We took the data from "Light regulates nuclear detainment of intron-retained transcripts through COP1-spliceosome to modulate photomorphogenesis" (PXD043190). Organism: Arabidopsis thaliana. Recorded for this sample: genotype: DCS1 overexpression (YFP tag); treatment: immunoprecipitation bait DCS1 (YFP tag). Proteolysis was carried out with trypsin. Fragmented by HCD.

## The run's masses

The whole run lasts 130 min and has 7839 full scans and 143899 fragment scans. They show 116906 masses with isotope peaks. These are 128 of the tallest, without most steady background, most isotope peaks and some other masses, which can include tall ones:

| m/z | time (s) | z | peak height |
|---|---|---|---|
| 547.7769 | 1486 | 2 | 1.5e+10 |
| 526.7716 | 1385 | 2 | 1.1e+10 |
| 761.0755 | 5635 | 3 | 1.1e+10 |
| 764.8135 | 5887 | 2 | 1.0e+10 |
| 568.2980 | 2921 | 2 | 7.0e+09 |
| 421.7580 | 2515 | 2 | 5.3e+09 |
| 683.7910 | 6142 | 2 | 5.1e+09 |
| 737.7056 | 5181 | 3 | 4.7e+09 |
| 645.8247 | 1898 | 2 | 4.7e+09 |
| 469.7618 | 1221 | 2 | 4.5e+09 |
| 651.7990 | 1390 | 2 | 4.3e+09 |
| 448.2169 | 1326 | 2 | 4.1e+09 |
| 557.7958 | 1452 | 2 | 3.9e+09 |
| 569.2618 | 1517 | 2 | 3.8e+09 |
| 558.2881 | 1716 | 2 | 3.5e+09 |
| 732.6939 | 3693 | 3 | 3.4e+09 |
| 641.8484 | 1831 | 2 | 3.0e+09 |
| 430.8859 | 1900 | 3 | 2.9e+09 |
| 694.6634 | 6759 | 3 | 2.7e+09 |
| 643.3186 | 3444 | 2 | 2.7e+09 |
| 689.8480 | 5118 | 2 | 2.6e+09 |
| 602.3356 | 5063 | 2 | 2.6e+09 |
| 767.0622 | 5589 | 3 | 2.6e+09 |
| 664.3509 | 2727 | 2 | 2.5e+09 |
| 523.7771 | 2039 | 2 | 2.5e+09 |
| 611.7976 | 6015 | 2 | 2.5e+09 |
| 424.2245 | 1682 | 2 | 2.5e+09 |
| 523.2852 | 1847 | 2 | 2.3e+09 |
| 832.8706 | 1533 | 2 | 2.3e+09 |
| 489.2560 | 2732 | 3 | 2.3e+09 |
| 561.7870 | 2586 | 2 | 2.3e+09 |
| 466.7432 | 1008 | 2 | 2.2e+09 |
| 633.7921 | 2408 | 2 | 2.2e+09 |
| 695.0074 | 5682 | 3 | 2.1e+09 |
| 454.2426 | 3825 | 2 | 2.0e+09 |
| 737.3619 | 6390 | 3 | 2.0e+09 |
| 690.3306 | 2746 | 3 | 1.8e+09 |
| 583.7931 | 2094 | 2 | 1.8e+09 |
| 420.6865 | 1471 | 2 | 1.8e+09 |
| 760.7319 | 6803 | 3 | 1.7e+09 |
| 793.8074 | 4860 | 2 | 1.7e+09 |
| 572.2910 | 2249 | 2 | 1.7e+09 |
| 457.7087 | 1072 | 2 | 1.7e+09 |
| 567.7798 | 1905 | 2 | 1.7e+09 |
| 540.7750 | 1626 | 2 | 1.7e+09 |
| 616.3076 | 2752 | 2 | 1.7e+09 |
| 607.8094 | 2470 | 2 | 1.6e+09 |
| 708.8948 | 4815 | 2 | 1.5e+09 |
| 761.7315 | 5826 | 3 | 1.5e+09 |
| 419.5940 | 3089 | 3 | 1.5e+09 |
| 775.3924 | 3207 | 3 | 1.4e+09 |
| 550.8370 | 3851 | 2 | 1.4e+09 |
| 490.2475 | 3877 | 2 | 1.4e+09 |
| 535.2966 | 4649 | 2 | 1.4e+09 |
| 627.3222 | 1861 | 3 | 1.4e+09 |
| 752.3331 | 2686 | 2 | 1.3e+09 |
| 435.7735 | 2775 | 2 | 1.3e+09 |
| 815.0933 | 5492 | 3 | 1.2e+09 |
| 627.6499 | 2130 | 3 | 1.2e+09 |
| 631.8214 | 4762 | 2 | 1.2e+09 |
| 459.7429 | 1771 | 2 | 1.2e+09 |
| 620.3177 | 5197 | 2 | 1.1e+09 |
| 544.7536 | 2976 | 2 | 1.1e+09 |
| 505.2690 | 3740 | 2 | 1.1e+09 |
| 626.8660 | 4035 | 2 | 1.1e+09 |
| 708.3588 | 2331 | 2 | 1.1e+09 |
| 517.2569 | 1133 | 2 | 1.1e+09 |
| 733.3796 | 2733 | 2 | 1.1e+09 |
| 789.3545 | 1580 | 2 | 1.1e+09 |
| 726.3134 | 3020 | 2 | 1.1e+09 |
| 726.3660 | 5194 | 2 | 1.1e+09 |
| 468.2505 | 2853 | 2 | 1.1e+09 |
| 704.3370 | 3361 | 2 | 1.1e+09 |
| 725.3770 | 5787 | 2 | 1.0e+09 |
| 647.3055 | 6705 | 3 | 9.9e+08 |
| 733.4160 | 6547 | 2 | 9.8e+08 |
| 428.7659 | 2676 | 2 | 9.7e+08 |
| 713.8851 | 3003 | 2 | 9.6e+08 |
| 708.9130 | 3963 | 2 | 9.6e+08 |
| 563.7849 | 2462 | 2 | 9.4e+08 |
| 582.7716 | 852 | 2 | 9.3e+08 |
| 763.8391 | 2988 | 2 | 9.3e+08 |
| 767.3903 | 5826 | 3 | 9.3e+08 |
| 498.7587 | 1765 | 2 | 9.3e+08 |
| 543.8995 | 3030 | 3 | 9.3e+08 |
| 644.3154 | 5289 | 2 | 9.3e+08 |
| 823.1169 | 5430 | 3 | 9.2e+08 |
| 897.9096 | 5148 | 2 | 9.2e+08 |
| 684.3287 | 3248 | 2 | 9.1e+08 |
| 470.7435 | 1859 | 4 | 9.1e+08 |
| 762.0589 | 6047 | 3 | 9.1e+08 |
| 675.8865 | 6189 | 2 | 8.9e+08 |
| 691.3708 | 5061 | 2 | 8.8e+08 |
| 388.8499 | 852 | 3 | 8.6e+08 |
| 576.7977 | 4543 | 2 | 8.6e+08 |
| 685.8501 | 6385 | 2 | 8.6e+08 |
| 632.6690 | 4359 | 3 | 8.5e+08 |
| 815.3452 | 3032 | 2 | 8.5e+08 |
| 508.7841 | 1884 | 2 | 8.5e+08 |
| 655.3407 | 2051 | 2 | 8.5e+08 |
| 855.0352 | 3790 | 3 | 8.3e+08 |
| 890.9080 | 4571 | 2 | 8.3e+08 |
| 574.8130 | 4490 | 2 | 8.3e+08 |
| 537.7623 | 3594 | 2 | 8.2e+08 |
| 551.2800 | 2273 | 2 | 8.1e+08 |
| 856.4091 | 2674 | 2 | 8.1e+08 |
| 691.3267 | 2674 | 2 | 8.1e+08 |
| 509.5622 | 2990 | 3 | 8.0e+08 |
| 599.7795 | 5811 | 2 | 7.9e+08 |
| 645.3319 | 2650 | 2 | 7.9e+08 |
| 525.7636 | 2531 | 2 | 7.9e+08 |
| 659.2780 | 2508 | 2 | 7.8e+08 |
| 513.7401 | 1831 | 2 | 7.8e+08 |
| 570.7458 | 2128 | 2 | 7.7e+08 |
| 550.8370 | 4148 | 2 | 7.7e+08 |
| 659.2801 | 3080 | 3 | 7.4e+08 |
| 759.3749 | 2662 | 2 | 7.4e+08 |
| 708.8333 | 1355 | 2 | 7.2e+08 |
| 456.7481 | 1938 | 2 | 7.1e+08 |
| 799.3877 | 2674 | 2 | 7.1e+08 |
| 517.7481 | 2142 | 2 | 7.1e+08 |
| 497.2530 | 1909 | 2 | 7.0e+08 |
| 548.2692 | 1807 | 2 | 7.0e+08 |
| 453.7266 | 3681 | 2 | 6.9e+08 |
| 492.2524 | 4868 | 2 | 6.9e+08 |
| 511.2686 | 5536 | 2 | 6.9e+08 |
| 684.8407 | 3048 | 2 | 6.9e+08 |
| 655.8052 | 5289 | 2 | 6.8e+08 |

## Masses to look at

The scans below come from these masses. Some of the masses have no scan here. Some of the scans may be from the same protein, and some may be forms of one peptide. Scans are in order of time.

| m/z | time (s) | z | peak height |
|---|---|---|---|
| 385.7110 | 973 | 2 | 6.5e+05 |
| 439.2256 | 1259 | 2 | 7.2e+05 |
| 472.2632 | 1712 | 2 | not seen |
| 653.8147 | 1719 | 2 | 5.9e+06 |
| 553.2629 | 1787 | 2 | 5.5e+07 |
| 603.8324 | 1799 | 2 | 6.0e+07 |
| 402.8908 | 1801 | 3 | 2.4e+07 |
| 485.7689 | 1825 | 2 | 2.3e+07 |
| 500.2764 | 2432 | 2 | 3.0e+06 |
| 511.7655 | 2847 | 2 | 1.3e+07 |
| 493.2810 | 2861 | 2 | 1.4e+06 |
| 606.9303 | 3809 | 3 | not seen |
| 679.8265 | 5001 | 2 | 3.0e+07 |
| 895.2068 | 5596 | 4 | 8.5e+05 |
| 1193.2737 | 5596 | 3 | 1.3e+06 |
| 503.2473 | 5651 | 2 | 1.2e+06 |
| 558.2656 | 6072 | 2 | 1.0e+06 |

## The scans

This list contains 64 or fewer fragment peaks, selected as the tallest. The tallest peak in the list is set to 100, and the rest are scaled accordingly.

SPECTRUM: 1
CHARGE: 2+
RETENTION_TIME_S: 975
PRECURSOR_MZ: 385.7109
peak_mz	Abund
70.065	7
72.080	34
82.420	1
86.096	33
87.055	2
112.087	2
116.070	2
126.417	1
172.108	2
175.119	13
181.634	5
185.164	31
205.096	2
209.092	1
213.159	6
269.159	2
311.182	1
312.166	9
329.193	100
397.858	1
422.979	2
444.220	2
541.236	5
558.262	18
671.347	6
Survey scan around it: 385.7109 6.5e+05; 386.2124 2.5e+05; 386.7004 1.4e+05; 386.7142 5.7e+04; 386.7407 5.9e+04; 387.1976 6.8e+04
Assignment: VLNDPGR
Est. probability: 99%
Protein: Photosystem II CP47 reaction center protein (psbB, P56777)
Explained peaks: imm P 70.065, imm V 72.080, imm L/I 86.096, imm N 87.055, imm R-NH3 112.087, y1+ 175.119, a2+ 185.164, b2+ 213.159, y3-H2O+ 311.182, y3-NH3+ 312.166, y3+ 329.193, y4+ 444.220, y5-NH3+ 541.236, y5+ 558.262, y6+ 671.347

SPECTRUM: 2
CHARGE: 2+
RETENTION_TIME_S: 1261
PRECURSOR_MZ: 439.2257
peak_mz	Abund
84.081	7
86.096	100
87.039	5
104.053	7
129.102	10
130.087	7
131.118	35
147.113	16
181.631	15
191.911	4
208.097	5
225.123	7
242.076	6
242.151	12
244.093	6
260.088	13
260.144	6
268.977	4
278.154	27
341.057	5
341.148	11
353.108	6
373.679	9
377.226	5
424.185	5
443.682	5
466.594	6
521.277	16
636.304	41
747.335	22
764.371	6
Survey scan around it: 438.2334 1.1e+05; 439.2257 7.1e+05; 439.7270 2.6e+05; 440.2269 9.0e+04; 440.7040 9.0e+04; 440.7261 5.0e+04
Assignment: LQDGSVMK
Est. probability: 99%
Protein: FAD/NAD(P)-binding oxidoreductase family protein (F11F8_15, Q9SF45)
Explained peaks: imm K-NH3 84.081, imm L/I 86.096, imm M 104.053, y1-H2O+ 129.102, y1-NH3+ 130.087, y1+ 147.113, b2-NH3+ 225.123, internal DGS-H2O 242.076, b2+ 242.151, internal QD 244.093, internal DGS 260.088, y2-H2O+ 260.144, y2+ 278.154, y7-H2O++ 373.679, y3+ 377.226, y5+ 521.277, y6+ 636.304, y7-NH3+ 747.335

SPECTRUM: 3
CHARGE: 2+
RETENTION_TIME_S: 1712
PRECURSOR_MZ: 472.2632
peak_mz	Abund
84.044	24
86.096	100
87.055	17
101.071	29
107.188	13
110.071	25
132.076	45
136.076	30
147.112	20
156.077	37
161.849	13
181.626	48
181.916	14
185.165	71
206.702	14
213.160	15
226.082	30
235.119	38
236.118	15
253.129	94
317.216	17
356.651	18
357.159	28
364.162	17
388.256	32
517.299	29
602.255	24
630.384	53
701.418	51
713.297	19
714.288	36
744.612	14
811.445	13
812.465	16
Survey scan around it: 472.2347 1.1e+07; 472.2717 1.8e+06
Assignment: NQAIEAGLK
Est. probability: 99%
Protein: hypothetical protein (At3g55960, A0A654FG71)
Explained peaks: imm E-H2O 84.044, imm L/I 86.096, a1+ 87.055, imm Q 101.071, y1+ 147.112, b2-NH3+ 226.082, y3+ 317.216, y4+ 388.256, y5+ 517.299, y6+ 630.384, y7+ 701.418

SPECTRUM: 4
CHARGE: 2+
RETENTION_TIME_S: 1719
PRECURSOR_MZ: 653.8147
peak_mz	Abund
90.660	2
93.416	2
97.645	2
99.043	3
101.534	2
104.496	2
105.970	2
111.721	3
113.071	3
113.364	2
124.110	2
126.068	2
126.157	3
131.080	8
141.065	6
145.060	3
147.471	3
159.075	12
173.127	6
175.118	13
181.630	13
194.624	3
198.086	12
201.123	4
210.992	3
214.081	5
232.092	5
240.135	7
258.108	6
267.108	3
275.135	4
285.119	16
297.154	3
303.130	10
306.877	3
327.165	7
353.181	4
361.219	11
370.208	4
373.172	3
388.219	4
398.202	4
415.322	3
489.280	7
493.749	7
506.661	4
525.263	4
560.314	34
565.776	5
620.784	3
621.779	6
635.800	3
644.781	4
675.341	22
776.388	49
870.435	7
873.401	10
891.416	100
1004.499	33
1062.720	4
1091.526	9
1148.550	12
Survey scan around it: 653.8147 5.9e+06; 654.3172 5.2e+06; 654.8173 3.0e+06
Assignment: ASGSLDTDAQSVR
Est. probability: 99%
Protein: Aspartate aminotransferase, cytoplasmic isozyme 1 (ASP2, P46645)
Explained peaks: a2+ 131.080, b2-H2O+ 141.065, internal SG 145.060, b2+ 159.075, internal SL-CO 173.127, y1+ 175.118, b3-H2O+ 198.086, internal SL 201.123, internal SGS-H2O 214.081, internal SGS 232.092, a4+ 275.135, b4-H2O+ 285.119, b4+ 303.130, y3+ 361.219, internal GSLD 373.172, b5-H2O+ 398.202, y4+ 489.280, y9-H2O++ 493.749, y5+ 560.314, y11-H2O++ 565.776, y6+ 675.341, y7+ 776.388, y8-H2O+ 873.401, y8+ 891.416, y9+ 1004.499, y10+ 1091.526, y11+ 1148.550

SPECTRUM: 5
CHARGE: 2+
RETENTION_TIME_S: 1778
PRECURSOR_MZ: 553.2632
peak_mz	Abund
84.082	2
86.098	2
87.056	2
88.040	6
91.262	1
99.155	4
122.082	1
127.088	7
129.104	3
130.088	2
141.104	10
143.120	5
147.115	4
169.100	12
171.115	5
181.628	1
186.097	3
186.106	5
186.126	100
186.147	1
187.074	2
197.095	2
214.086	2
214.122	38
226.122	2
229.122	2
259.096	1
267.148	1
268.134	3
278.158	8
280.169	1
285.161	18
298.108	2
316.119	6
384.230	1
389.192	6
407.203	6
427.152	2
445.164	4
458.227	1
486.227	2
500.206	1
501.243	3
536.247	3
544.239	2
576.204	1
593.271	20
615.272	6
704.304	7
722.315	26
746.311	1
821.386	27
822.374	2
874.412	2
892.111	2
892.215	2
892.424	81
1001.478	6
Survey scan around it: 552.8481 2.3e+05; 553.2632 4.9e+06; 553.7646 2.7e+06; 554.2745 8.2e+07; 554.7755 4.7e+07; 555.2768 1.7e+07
Assignment: NVAVEGEEMK
Est. probability: 99%
Protein: Light-harvesting complex-like protein 3 isotype 1, chloroplastic (LIL3.1, Q9SYX1)
Explained peaks: imm K-NH3 84.082, a1+ 87.056, y1-H2O+ 129.104, y1-NH3+ 130.088, internal VA-CO 143.120, y1+ 147.115, internal VA 171.115, a2+ 186.126, internal EG 187.074, b2-NH3+ 197.095, b2+ 214.122, internal VE 229.122, internal EE 259.096, b3-H2O+ 267.148, b3-NH3+ 268.134, y2+ 278.158, b3+ 285.161, internal EGE-H2O 298.108, internal EGE 316.119, b4+ 384.230, y3-H2O+ 389.192, y3+ 407.203, internal EGEE 445.164, y4+ 536.247, y5+ 593.271, y6-H2O+ 704.304, y6+ 722.315, y7+ 821.386, y8-H2O+ 874.412, y8+ 892.424

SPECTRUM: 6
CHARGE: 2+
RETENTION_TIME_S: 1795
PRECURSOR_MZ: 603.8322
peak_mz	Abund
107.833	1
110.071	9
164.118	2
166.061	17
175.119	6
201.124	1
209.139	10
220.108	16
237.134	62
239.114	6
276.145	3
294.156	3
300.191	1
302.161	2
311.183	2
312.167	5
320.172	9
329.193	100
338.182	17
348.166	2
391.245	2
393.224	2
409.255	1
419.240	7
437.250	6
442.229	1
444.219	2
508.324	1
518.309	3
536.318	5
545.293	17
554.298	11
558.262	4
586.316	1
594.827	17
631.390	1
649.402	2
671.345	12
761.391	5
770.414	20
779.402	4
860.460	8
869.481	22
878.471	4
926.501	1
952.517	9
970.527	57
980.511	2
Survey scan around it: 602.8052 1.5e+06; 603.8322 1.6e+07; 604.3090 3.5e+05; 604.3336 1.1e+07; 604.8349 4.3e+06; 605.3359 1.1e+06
Relative to scan 1, the neutral mass is about 436.24 Da heavier. Shared peaks include scan 1's y1+, y3+, y4+, y5+ and y6+. Shifted by that mass: scan 1's b2+ to 649.402 (b6+ here).
Assignment: VHTVVLNDPGR
Est. probability: 99%
Protein: Photosystem II CP47 reaction center protein (psbB, P56777)
Explained peaks: imm H 110.071, y1+ 175.119, internal TV 201.124, a2+ 209.139, b2+ 237.134, internal HT 239.114, internal TVV 300.191, y3-H2O+ 311.183, y3-NH3+ 312.167, b3-H2O+ 320.172, y3+ 329.193, b3+ 338.182, a4+ 409.255, b4-H2O+ 419.240, b4+ 437.250, internal VLND 442.229, y4+ 444.219, a5+ 508.324, b5-H2O+ 518.309, b5+ 536.318, y10-H2O++ 545.293, y10++ 554.298, y5+ 558.262, precursor-H2O++ 594.827, b6-H2O+ 631.390, b6+ 649.402, y6+ 671.345, y7+ 770.414, b8-H2O+ 860.460, y8+ 869.481, b8+ 878.471, y9-H2O+ 952.517, y9+ 970.527

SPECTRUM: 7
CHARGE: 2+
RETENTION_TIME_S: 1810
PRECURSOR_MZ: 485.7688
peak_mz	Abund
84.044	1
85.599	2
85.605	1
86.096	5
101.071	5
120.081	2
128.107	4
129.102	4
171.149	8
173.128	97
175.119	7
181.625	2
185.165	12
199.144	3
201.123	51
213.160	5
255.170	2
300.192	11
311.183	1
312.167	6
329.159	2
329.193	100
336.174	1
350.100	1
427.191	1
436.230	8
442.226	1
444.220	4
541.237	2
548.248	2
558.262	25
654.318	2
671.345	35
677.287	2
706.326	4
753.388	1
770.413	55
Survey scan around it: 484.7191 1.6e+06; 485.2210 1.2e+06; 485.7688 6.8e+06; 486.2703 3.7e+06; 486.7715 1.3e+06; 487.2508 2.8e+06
Against scan 1, the neutral mass is about 200.12 Da heavier. Shared peaks include scan 1's y1+, y3+, y4+, y5+ and y6+.
Assignment: TVVLNDPGR
Est. probability: 99%
Protein: Photosystem II CP47 reaction center protein (psbB, P56777)
Explained peaks: imm L/I 86.096, internal VV-CO 171.149, a2+ 173.128, y1+ 175.119, internal VL-CO 185.165, internal VV 199.144, b2+ 201.123, internal VL 213.160, b3+ 300.192, y3-H2O+ 311.183, y3-NH3+ 312.167, y3+ 329.193, y6++ 336.174, y4-NH3+ 427.191, internal VLND 442.226, y4+ 444.220, y5-NH3+ 541.237, y5+ 558.262, y6-NH3+ 654.318, y6+ 671.345, y7-NH3+ 753.388, y7+ 770.413

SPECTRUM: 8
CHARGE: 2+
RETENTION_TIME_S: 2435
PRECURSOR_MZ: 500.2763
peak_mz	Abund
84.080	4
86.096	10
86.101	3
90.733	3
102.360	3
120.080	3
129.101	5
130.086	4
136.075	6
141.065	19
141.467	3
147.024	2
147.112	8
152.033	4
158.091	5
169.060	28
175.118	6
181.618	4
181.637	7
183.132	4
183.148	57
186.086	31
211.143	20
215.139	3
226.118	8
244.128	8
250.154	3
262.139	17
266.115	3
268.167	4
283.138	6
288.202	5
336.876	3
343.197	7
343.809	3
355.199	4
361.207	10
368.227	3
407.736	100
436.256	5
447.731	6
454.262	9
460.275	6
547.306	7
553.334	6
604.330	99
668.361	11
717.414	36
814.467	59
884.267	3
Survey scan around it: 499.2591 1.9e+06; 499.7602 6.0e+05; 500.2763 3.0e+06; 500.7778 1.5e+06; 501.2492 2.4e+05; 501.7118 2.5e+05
Assignment: ANPIGSVVDK
Est. probability: 99%
Protein: FAD/NAD(P)-binding oxidoreductase family protein (F11F8_15, Q9SF45)
Explained peaks: imm K-NH3 84.080, imm L/I 86.096, y1-H2O+ 129.101, y1-NH3+ 130.086, y1+ 147.112, a2+ 158.091, b2-NH3+ 169.060, internal PI-CO 183.148, b2+ 186.086, internal PI 211.143, y2-H2O+ 244.128, y2+ 262.139, b3-NH3+ 266.115, internal PIG 268.167, b3+ 283.138, y3-H2O+ 343.197, internal PIGS 355.199, y3+ 361.207, y8++ 407.736, internal PIGSV 454.262, y4+ 460.275, y5+ 547.306, internal PIGSVV 553.334, y6+ 604.330, y7+ 717.414, y8+ 814.467

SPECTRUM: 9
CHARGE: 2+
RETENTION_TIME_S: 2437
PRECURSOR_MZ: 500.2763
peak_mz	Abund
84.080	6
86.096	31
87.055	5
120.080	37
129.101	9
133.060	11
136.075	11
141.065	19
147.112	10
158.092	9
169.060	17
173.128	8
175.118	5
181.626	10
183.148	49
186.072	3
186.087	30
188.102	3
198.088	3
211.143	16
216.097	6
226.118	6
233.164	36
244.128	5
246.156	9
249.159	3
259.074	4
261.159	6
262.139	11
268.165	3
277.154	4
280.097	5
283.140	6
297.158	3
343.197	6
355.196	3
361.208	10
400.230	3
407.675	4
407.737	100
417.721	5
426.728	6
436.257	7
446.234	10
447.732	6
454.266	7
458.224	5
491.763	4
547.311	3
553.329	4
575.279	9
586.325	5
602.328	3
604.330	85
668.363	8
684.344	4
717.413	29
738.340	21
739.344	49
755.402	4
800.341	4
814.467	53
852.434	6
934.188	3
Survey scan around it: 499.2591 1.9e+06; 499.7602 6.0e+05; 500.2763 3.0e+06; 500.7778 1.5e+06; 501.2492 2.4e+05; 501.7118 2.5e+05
Same precursor as scan 8 and at about the same time. The peaks in common include that scan's y1+, y2+, y3+, y5+, y6+, y7+, y8+ and y8++.
Assignment: ANPIGSVVDK
Est. probability: 99%
Protein: FAD/NAD(P)-binding oxidoreductase family protein (F11F8_15, Q9SF45)
Explained peaks: imm K-NH3 84.080, imm L/I 86.096, imm N 87.055, y1-H2O+ 129.101, y1+ 147.112, a2+ 158.092, b2-NH3+ 169.060, internal PI-CO 183.148, b2+ 186.087, internal PI 211.143, y2-H2O+ 244.128, y2+ 262.139, internal PIG 268.165, b3+ 283.140, y3-H2O+ 343.197, internal PIGS 355.196, y3+ 361.208, y8++ 407.737, internal PIGSV 454.266, precursor-NH3++ 491.763, y5+ 547.311, y6+ 604.330, y7+ 717.413, y8+ 814.467

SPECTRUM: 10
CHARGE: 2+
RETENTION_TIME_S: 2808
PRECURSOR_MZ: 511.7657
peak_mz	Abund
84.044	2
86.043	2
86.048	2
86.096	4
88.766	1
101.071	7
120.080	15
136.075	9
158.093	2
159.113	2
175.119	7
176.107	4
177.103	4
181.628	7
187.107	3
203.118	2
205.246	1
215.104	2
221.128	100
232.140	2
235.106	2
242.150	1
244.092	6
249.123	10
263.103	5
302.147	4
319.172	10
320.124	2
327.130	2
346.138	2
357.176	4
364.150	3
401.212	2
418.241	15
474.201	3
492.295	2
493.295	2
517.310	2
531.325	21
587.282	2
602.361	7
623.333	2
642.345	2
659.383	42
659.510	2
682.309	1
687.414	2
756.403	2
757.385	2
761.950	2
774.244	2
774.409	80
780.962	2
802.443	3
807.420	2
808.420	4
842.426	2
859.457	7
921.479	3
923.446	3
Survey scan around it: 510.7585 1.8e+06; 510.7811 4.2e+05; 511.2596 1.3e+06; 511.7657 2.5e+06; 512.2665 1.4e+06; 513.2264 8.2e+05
Assignment: TFDGALVSGR
Est. probability: 99%
Protein: FAD/NAD(P)-binding oxidoreductase family protein (F11F8_15, Q9SF45)
Explained peaks: imm L/I 86.096, imm F 120.080, y1-NH3+ 158.093, internal VS-CO 159.113, y1+ 175.119, internal VS 187.107, a2+ 221.128, y2+ 232.140, internal FD-CO 235.106, internal GAL 242.150, internal DGA 244.092, b2+ 249.123, internal FD 263.103, y3-NH3+ 302.147, y3+ 319.172, internal FDG 320.124, b3-H2O+ 346.138, internal DGAL 357.176, b3+ 364.150, y4-NH3+ 401.212, y4+ 418.241, b5-H2O+ 474.201, y5+ 531.325, b6-H2O+ 587.282, y6+ 602.361, y7+ 659.383, y8-H2O+ 756.403, y8-NH3+ 757.385, y8+ 774.409, y9+ 921.479

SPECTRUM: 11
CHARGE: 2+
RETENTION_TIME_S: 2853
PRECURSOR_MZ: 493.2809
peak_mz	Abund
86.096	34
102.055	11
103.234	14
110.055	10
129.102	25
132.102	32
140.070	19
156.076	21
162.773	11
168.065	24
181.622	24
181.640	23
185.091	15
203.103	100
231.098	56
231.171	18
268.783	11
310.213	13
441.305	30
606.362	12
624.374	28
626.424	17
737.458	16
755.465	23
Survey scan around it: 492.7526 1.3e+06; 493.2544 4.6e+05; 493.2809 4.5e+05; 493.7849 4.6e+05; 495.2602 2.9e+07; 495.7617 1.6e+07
Assignment: TEEGKPLVL
Est. probability: 99%
Protein: Aspartate aminotransferase, cytoplasmic isozyme 1 (ASP2, P46645) (or a close relative)
Explained peaks: imm L/I 86.096, imm E 102.055, y1+ 132.102, a2+ 203.103, b2+ 231.098, y2+ 231.171, internal PLV 310.213, y4+ 441.305, y6+ 626.424, y7-H2O+ 737.458, y7+ 755.465

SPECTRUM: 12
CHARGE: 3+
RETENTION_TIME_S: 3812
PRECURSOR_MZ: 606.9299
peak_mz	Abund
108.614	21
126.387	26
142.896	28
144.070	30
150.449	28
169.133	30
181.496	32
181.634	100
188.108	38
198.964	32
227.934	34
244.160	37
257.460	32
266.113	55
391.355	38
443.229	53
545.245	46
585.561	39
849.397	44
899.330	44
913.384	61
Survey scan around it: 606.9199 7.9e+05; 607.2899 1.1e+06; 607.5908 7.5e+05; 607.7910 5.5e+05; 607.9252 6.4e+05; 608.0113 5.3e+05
Assignment: none found

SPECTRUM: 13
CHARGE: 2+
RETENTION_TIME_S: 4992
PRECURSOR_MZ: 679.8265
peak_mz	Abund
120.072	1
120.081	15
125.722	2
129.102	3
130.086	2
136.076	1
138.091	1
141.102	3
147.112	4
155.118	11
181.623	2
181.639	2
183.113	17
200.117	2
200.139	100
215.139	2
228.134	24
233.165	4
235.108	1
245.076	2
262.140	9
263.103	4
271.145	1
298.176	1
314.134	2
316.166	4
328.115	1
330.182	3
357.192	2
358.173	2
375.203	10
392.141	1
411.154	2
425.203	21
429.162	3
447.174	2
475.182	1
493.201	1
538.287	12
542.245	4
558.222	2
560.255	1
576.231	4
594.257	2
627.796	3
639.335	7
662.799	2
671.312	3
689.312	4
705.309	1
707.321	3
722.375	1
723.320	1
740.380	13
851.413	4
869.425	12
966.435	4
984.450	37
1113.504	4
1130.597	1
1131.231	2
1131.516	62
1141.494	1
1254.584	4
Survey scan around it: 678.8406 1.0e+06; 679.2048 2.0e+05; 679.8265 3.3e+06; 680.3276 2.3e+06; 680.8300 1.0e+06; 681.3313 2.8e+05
Assignment: NLFDETTLYDK
Est. probability: 99%
Protein: Light-harvesting complex-like protein 3 isotype 1, chloroplastic (LIL3.1, Q9SYX1)
Explained peaks: imm F 120.081, y1-H2O+ 129.102, y1-NH3+ 130.086, imm Y 136.076, y1+ 147.112, a2+ 200.139, internal TL 215.139, b2+ 228.134, internal FD-CO 235.108, internal DE 245.076, y2+ 262.140, internal FD 263.103, b3-H2O+ 357.192, b3-NH3+ 358.173, b3+ 375.203, y3+ 425.203, internal DETT 447.174, y4+ 538.287, y5+ 639.335, precursor-NH3++ 671.312, y6-H2O+ 722.375, y6+ 740.380, y7-H2O+ 851.413, y7+ 869.425, y8-H2O+ 966.435, y8+ 984.450, y9-H2O+ 1113.504, y9+ 1131.516

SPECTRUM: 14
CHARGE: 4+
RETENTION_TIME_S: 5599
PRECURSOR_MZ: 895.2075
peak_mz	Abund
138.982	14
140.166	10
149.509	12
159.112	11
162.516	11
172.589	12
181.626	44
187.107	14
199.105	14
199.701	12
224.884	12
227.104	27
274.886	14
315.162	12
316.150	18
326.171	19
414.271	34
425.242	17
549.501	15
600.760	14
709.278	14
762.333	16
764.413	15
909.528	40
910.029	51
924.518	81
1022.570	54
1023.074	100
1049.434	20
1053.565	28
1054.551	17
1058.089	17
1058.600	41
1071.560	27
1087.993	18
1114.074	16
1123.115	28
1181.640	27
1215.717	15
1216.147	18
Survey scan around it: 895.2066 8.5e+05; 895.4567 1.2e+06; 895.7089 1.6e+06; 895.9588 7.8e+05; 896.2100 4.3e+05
Assignment: SSDSGSTSPTAAVSVEAPEPVEVIVKEPPQSTPAVK
Est. probability: 90%
Protein: Light-harvesting complex-like protein 3 isotype 1, chloroplastic (LIL3.1, Q9SYX1)
Explained peaks: y3++ 159.112, internal SVE 316.150, internal EPV 326.171, y4+ 414.271, internal PVEV 425.242, y17++ 909.528, y17++ isotope 910.029, y9+ 924.518, y19++ 1022.570, y19++ isotope 1023.074, b12+ 1049.434, y10+ 1053.565, y20++ 1058.089, y20++ isotope 1058.600, y21-NH3++ 1114.074, y11+ 1181.640

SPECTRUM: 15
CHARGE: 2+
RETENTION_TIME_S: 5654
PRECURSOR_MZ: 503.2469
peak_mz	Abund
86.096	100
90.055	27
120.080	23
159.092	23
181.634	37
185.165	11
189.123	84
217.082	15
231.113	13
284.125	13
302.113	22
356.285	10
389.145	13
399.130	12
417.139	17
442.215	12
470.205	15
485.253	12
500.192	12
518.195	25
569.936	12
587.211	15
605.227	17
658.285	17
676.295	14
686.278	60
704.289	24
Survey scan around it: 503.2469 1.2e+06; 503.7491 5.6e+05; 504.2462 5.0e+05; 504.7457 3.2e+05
Assignment: TDWDSVIVA
Est. probability: 99%
Protein: Light-harvesting complex-like protein 3 isotype 1, chloroplastic (LIL3.1, Q9SYX1)
Explained peaks: imm L/I 86.096, y1+ 90.055, imm W 159.092, y2+ 189.123, b2+ 217.082, internal DW 302.113, internal WDS 389.145, internal DWD 417.139, b4+ 518.195, b5-H2O+ 587.211, b5+ 605.227, a6+ 676.295, b6-H2O+ 686.278, b6+ 704.289

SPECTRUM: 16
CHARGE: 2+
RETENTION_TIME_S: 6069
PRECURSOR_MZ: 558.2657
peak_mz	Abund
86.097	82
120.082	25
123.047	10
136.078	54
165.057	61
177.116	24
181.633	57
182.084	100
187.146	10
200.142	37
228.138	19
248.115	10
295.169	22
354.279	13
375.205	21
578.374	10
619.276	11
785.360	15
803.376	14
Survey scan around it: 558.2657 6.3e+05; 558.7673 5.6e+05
Against scan 13, the neutral mass is about 243.12 Da lighter. Recurring here: that scan's b2+ and b3+. Moved by the same mass: scan 13's y3+ to 182.084 (y1+ here), y4+ to 295.169 (y2+ here).
Assignment: NLFDETTLY
Est. probability: 99%
Protein: Light-harvesting complex-like protein 3 isotype 1, chloroplastic (LIL3.1, Q9SYX1)
Explained peaks: imm L/I 86.097, imm F 120.082, imm Y 136.078, y1+ 182.084, a2+ 200.142, b2+ 228.138, y2+ 295.169, b3+ 375.205, b5+ 619.276, b7-H2O+ 803.376

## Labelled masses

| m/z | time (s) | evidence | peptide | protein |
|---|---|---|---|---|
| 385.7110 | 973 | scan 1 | VLNDPGR | psbB |
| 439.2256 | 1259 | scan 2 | LQDGSVMK | FAD/NAD(P)-binding oxidoreductase family protein (Q9SF45) |
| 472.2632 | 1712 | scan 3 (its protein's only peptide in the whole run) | NQAIEAGLK | hypothetical protein (A0A654FG71) (rests on one peptide) |
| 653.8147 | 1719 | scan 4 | ASGSLDTDAQSVR | ASP2 |
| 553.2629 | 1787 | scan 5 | NVAVEGEEMK | LIL3.1 |
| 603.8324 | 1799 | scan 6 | VHTVVLNDPGR | psbB |
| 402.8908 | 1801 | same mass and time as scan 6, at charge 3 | VHTVVLNDPGR | psbB |
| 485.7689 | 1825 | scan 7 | TVVLNDPGR | psbB |
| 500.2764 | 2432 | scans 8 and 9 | ANPIGSVVDK | FAD/NAD(P)-binding oxidoreductase family protein (Q9SF45) |
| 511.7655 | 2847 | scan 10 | TFDGALVSGR | FAD/NAD(P)-binding oxidoreductase family protein (Q9SF45) |
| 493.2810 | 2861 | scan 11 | TEEGKPLVL | ASP2 (or a close relative) |
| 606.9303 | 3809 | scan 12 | not assigned | - |
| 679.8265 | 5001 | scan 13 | NLFDETTLYDK | LIL3.1 |
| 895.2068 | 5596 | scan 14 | SSDSGSTSPTAAVSVEAPEPVEVIVKEPPQSTPAVK | LIL3.1 |
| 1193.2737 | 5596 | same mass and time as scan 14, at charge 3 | SSDSGSTSPTAAVSVEAPEPVEVIVKEPPQSTPAVK | LIL3.1 |
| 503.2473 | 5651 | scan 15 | TDWDSVIVA | LIL3.1 |
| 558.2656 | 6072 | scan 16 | NLFDETTLY | LIL3.1 |

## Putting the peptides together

- Scans 1, 6 and 7: 3 peptides of Photosystem II CP47 reaction center protein (psbB, P56777). These scans cover residues 8-18 of its 508 residues.
- Scans 2, 8, 9 and 10: 3 peptides of FAD/NAD(P)-binding oxidoreductase family protein (F11F8_15, Q9SF45). These scans cover residues 153-162, 286-293 and 454-463 of its 477 residues.
- Scans 4 and 11: 2 peptides of Aspartate aminotransferase, cytoplasmic isozyme 1 (ASP2, P46645). These scans cover residues 41-49 and 222-234 of its 405 residues. 1 of the peptides could also come from a close relative.
- Scans 5, 13, 14, 15 and 16: 5 peptides of Light-harvesting complex-like protein 3 isotype 1, chloroplastic (LIL3.1, Q9SYX1). These scans cover residues 41-76, 85-94, 123-131 and 233-243 of its 262 residues.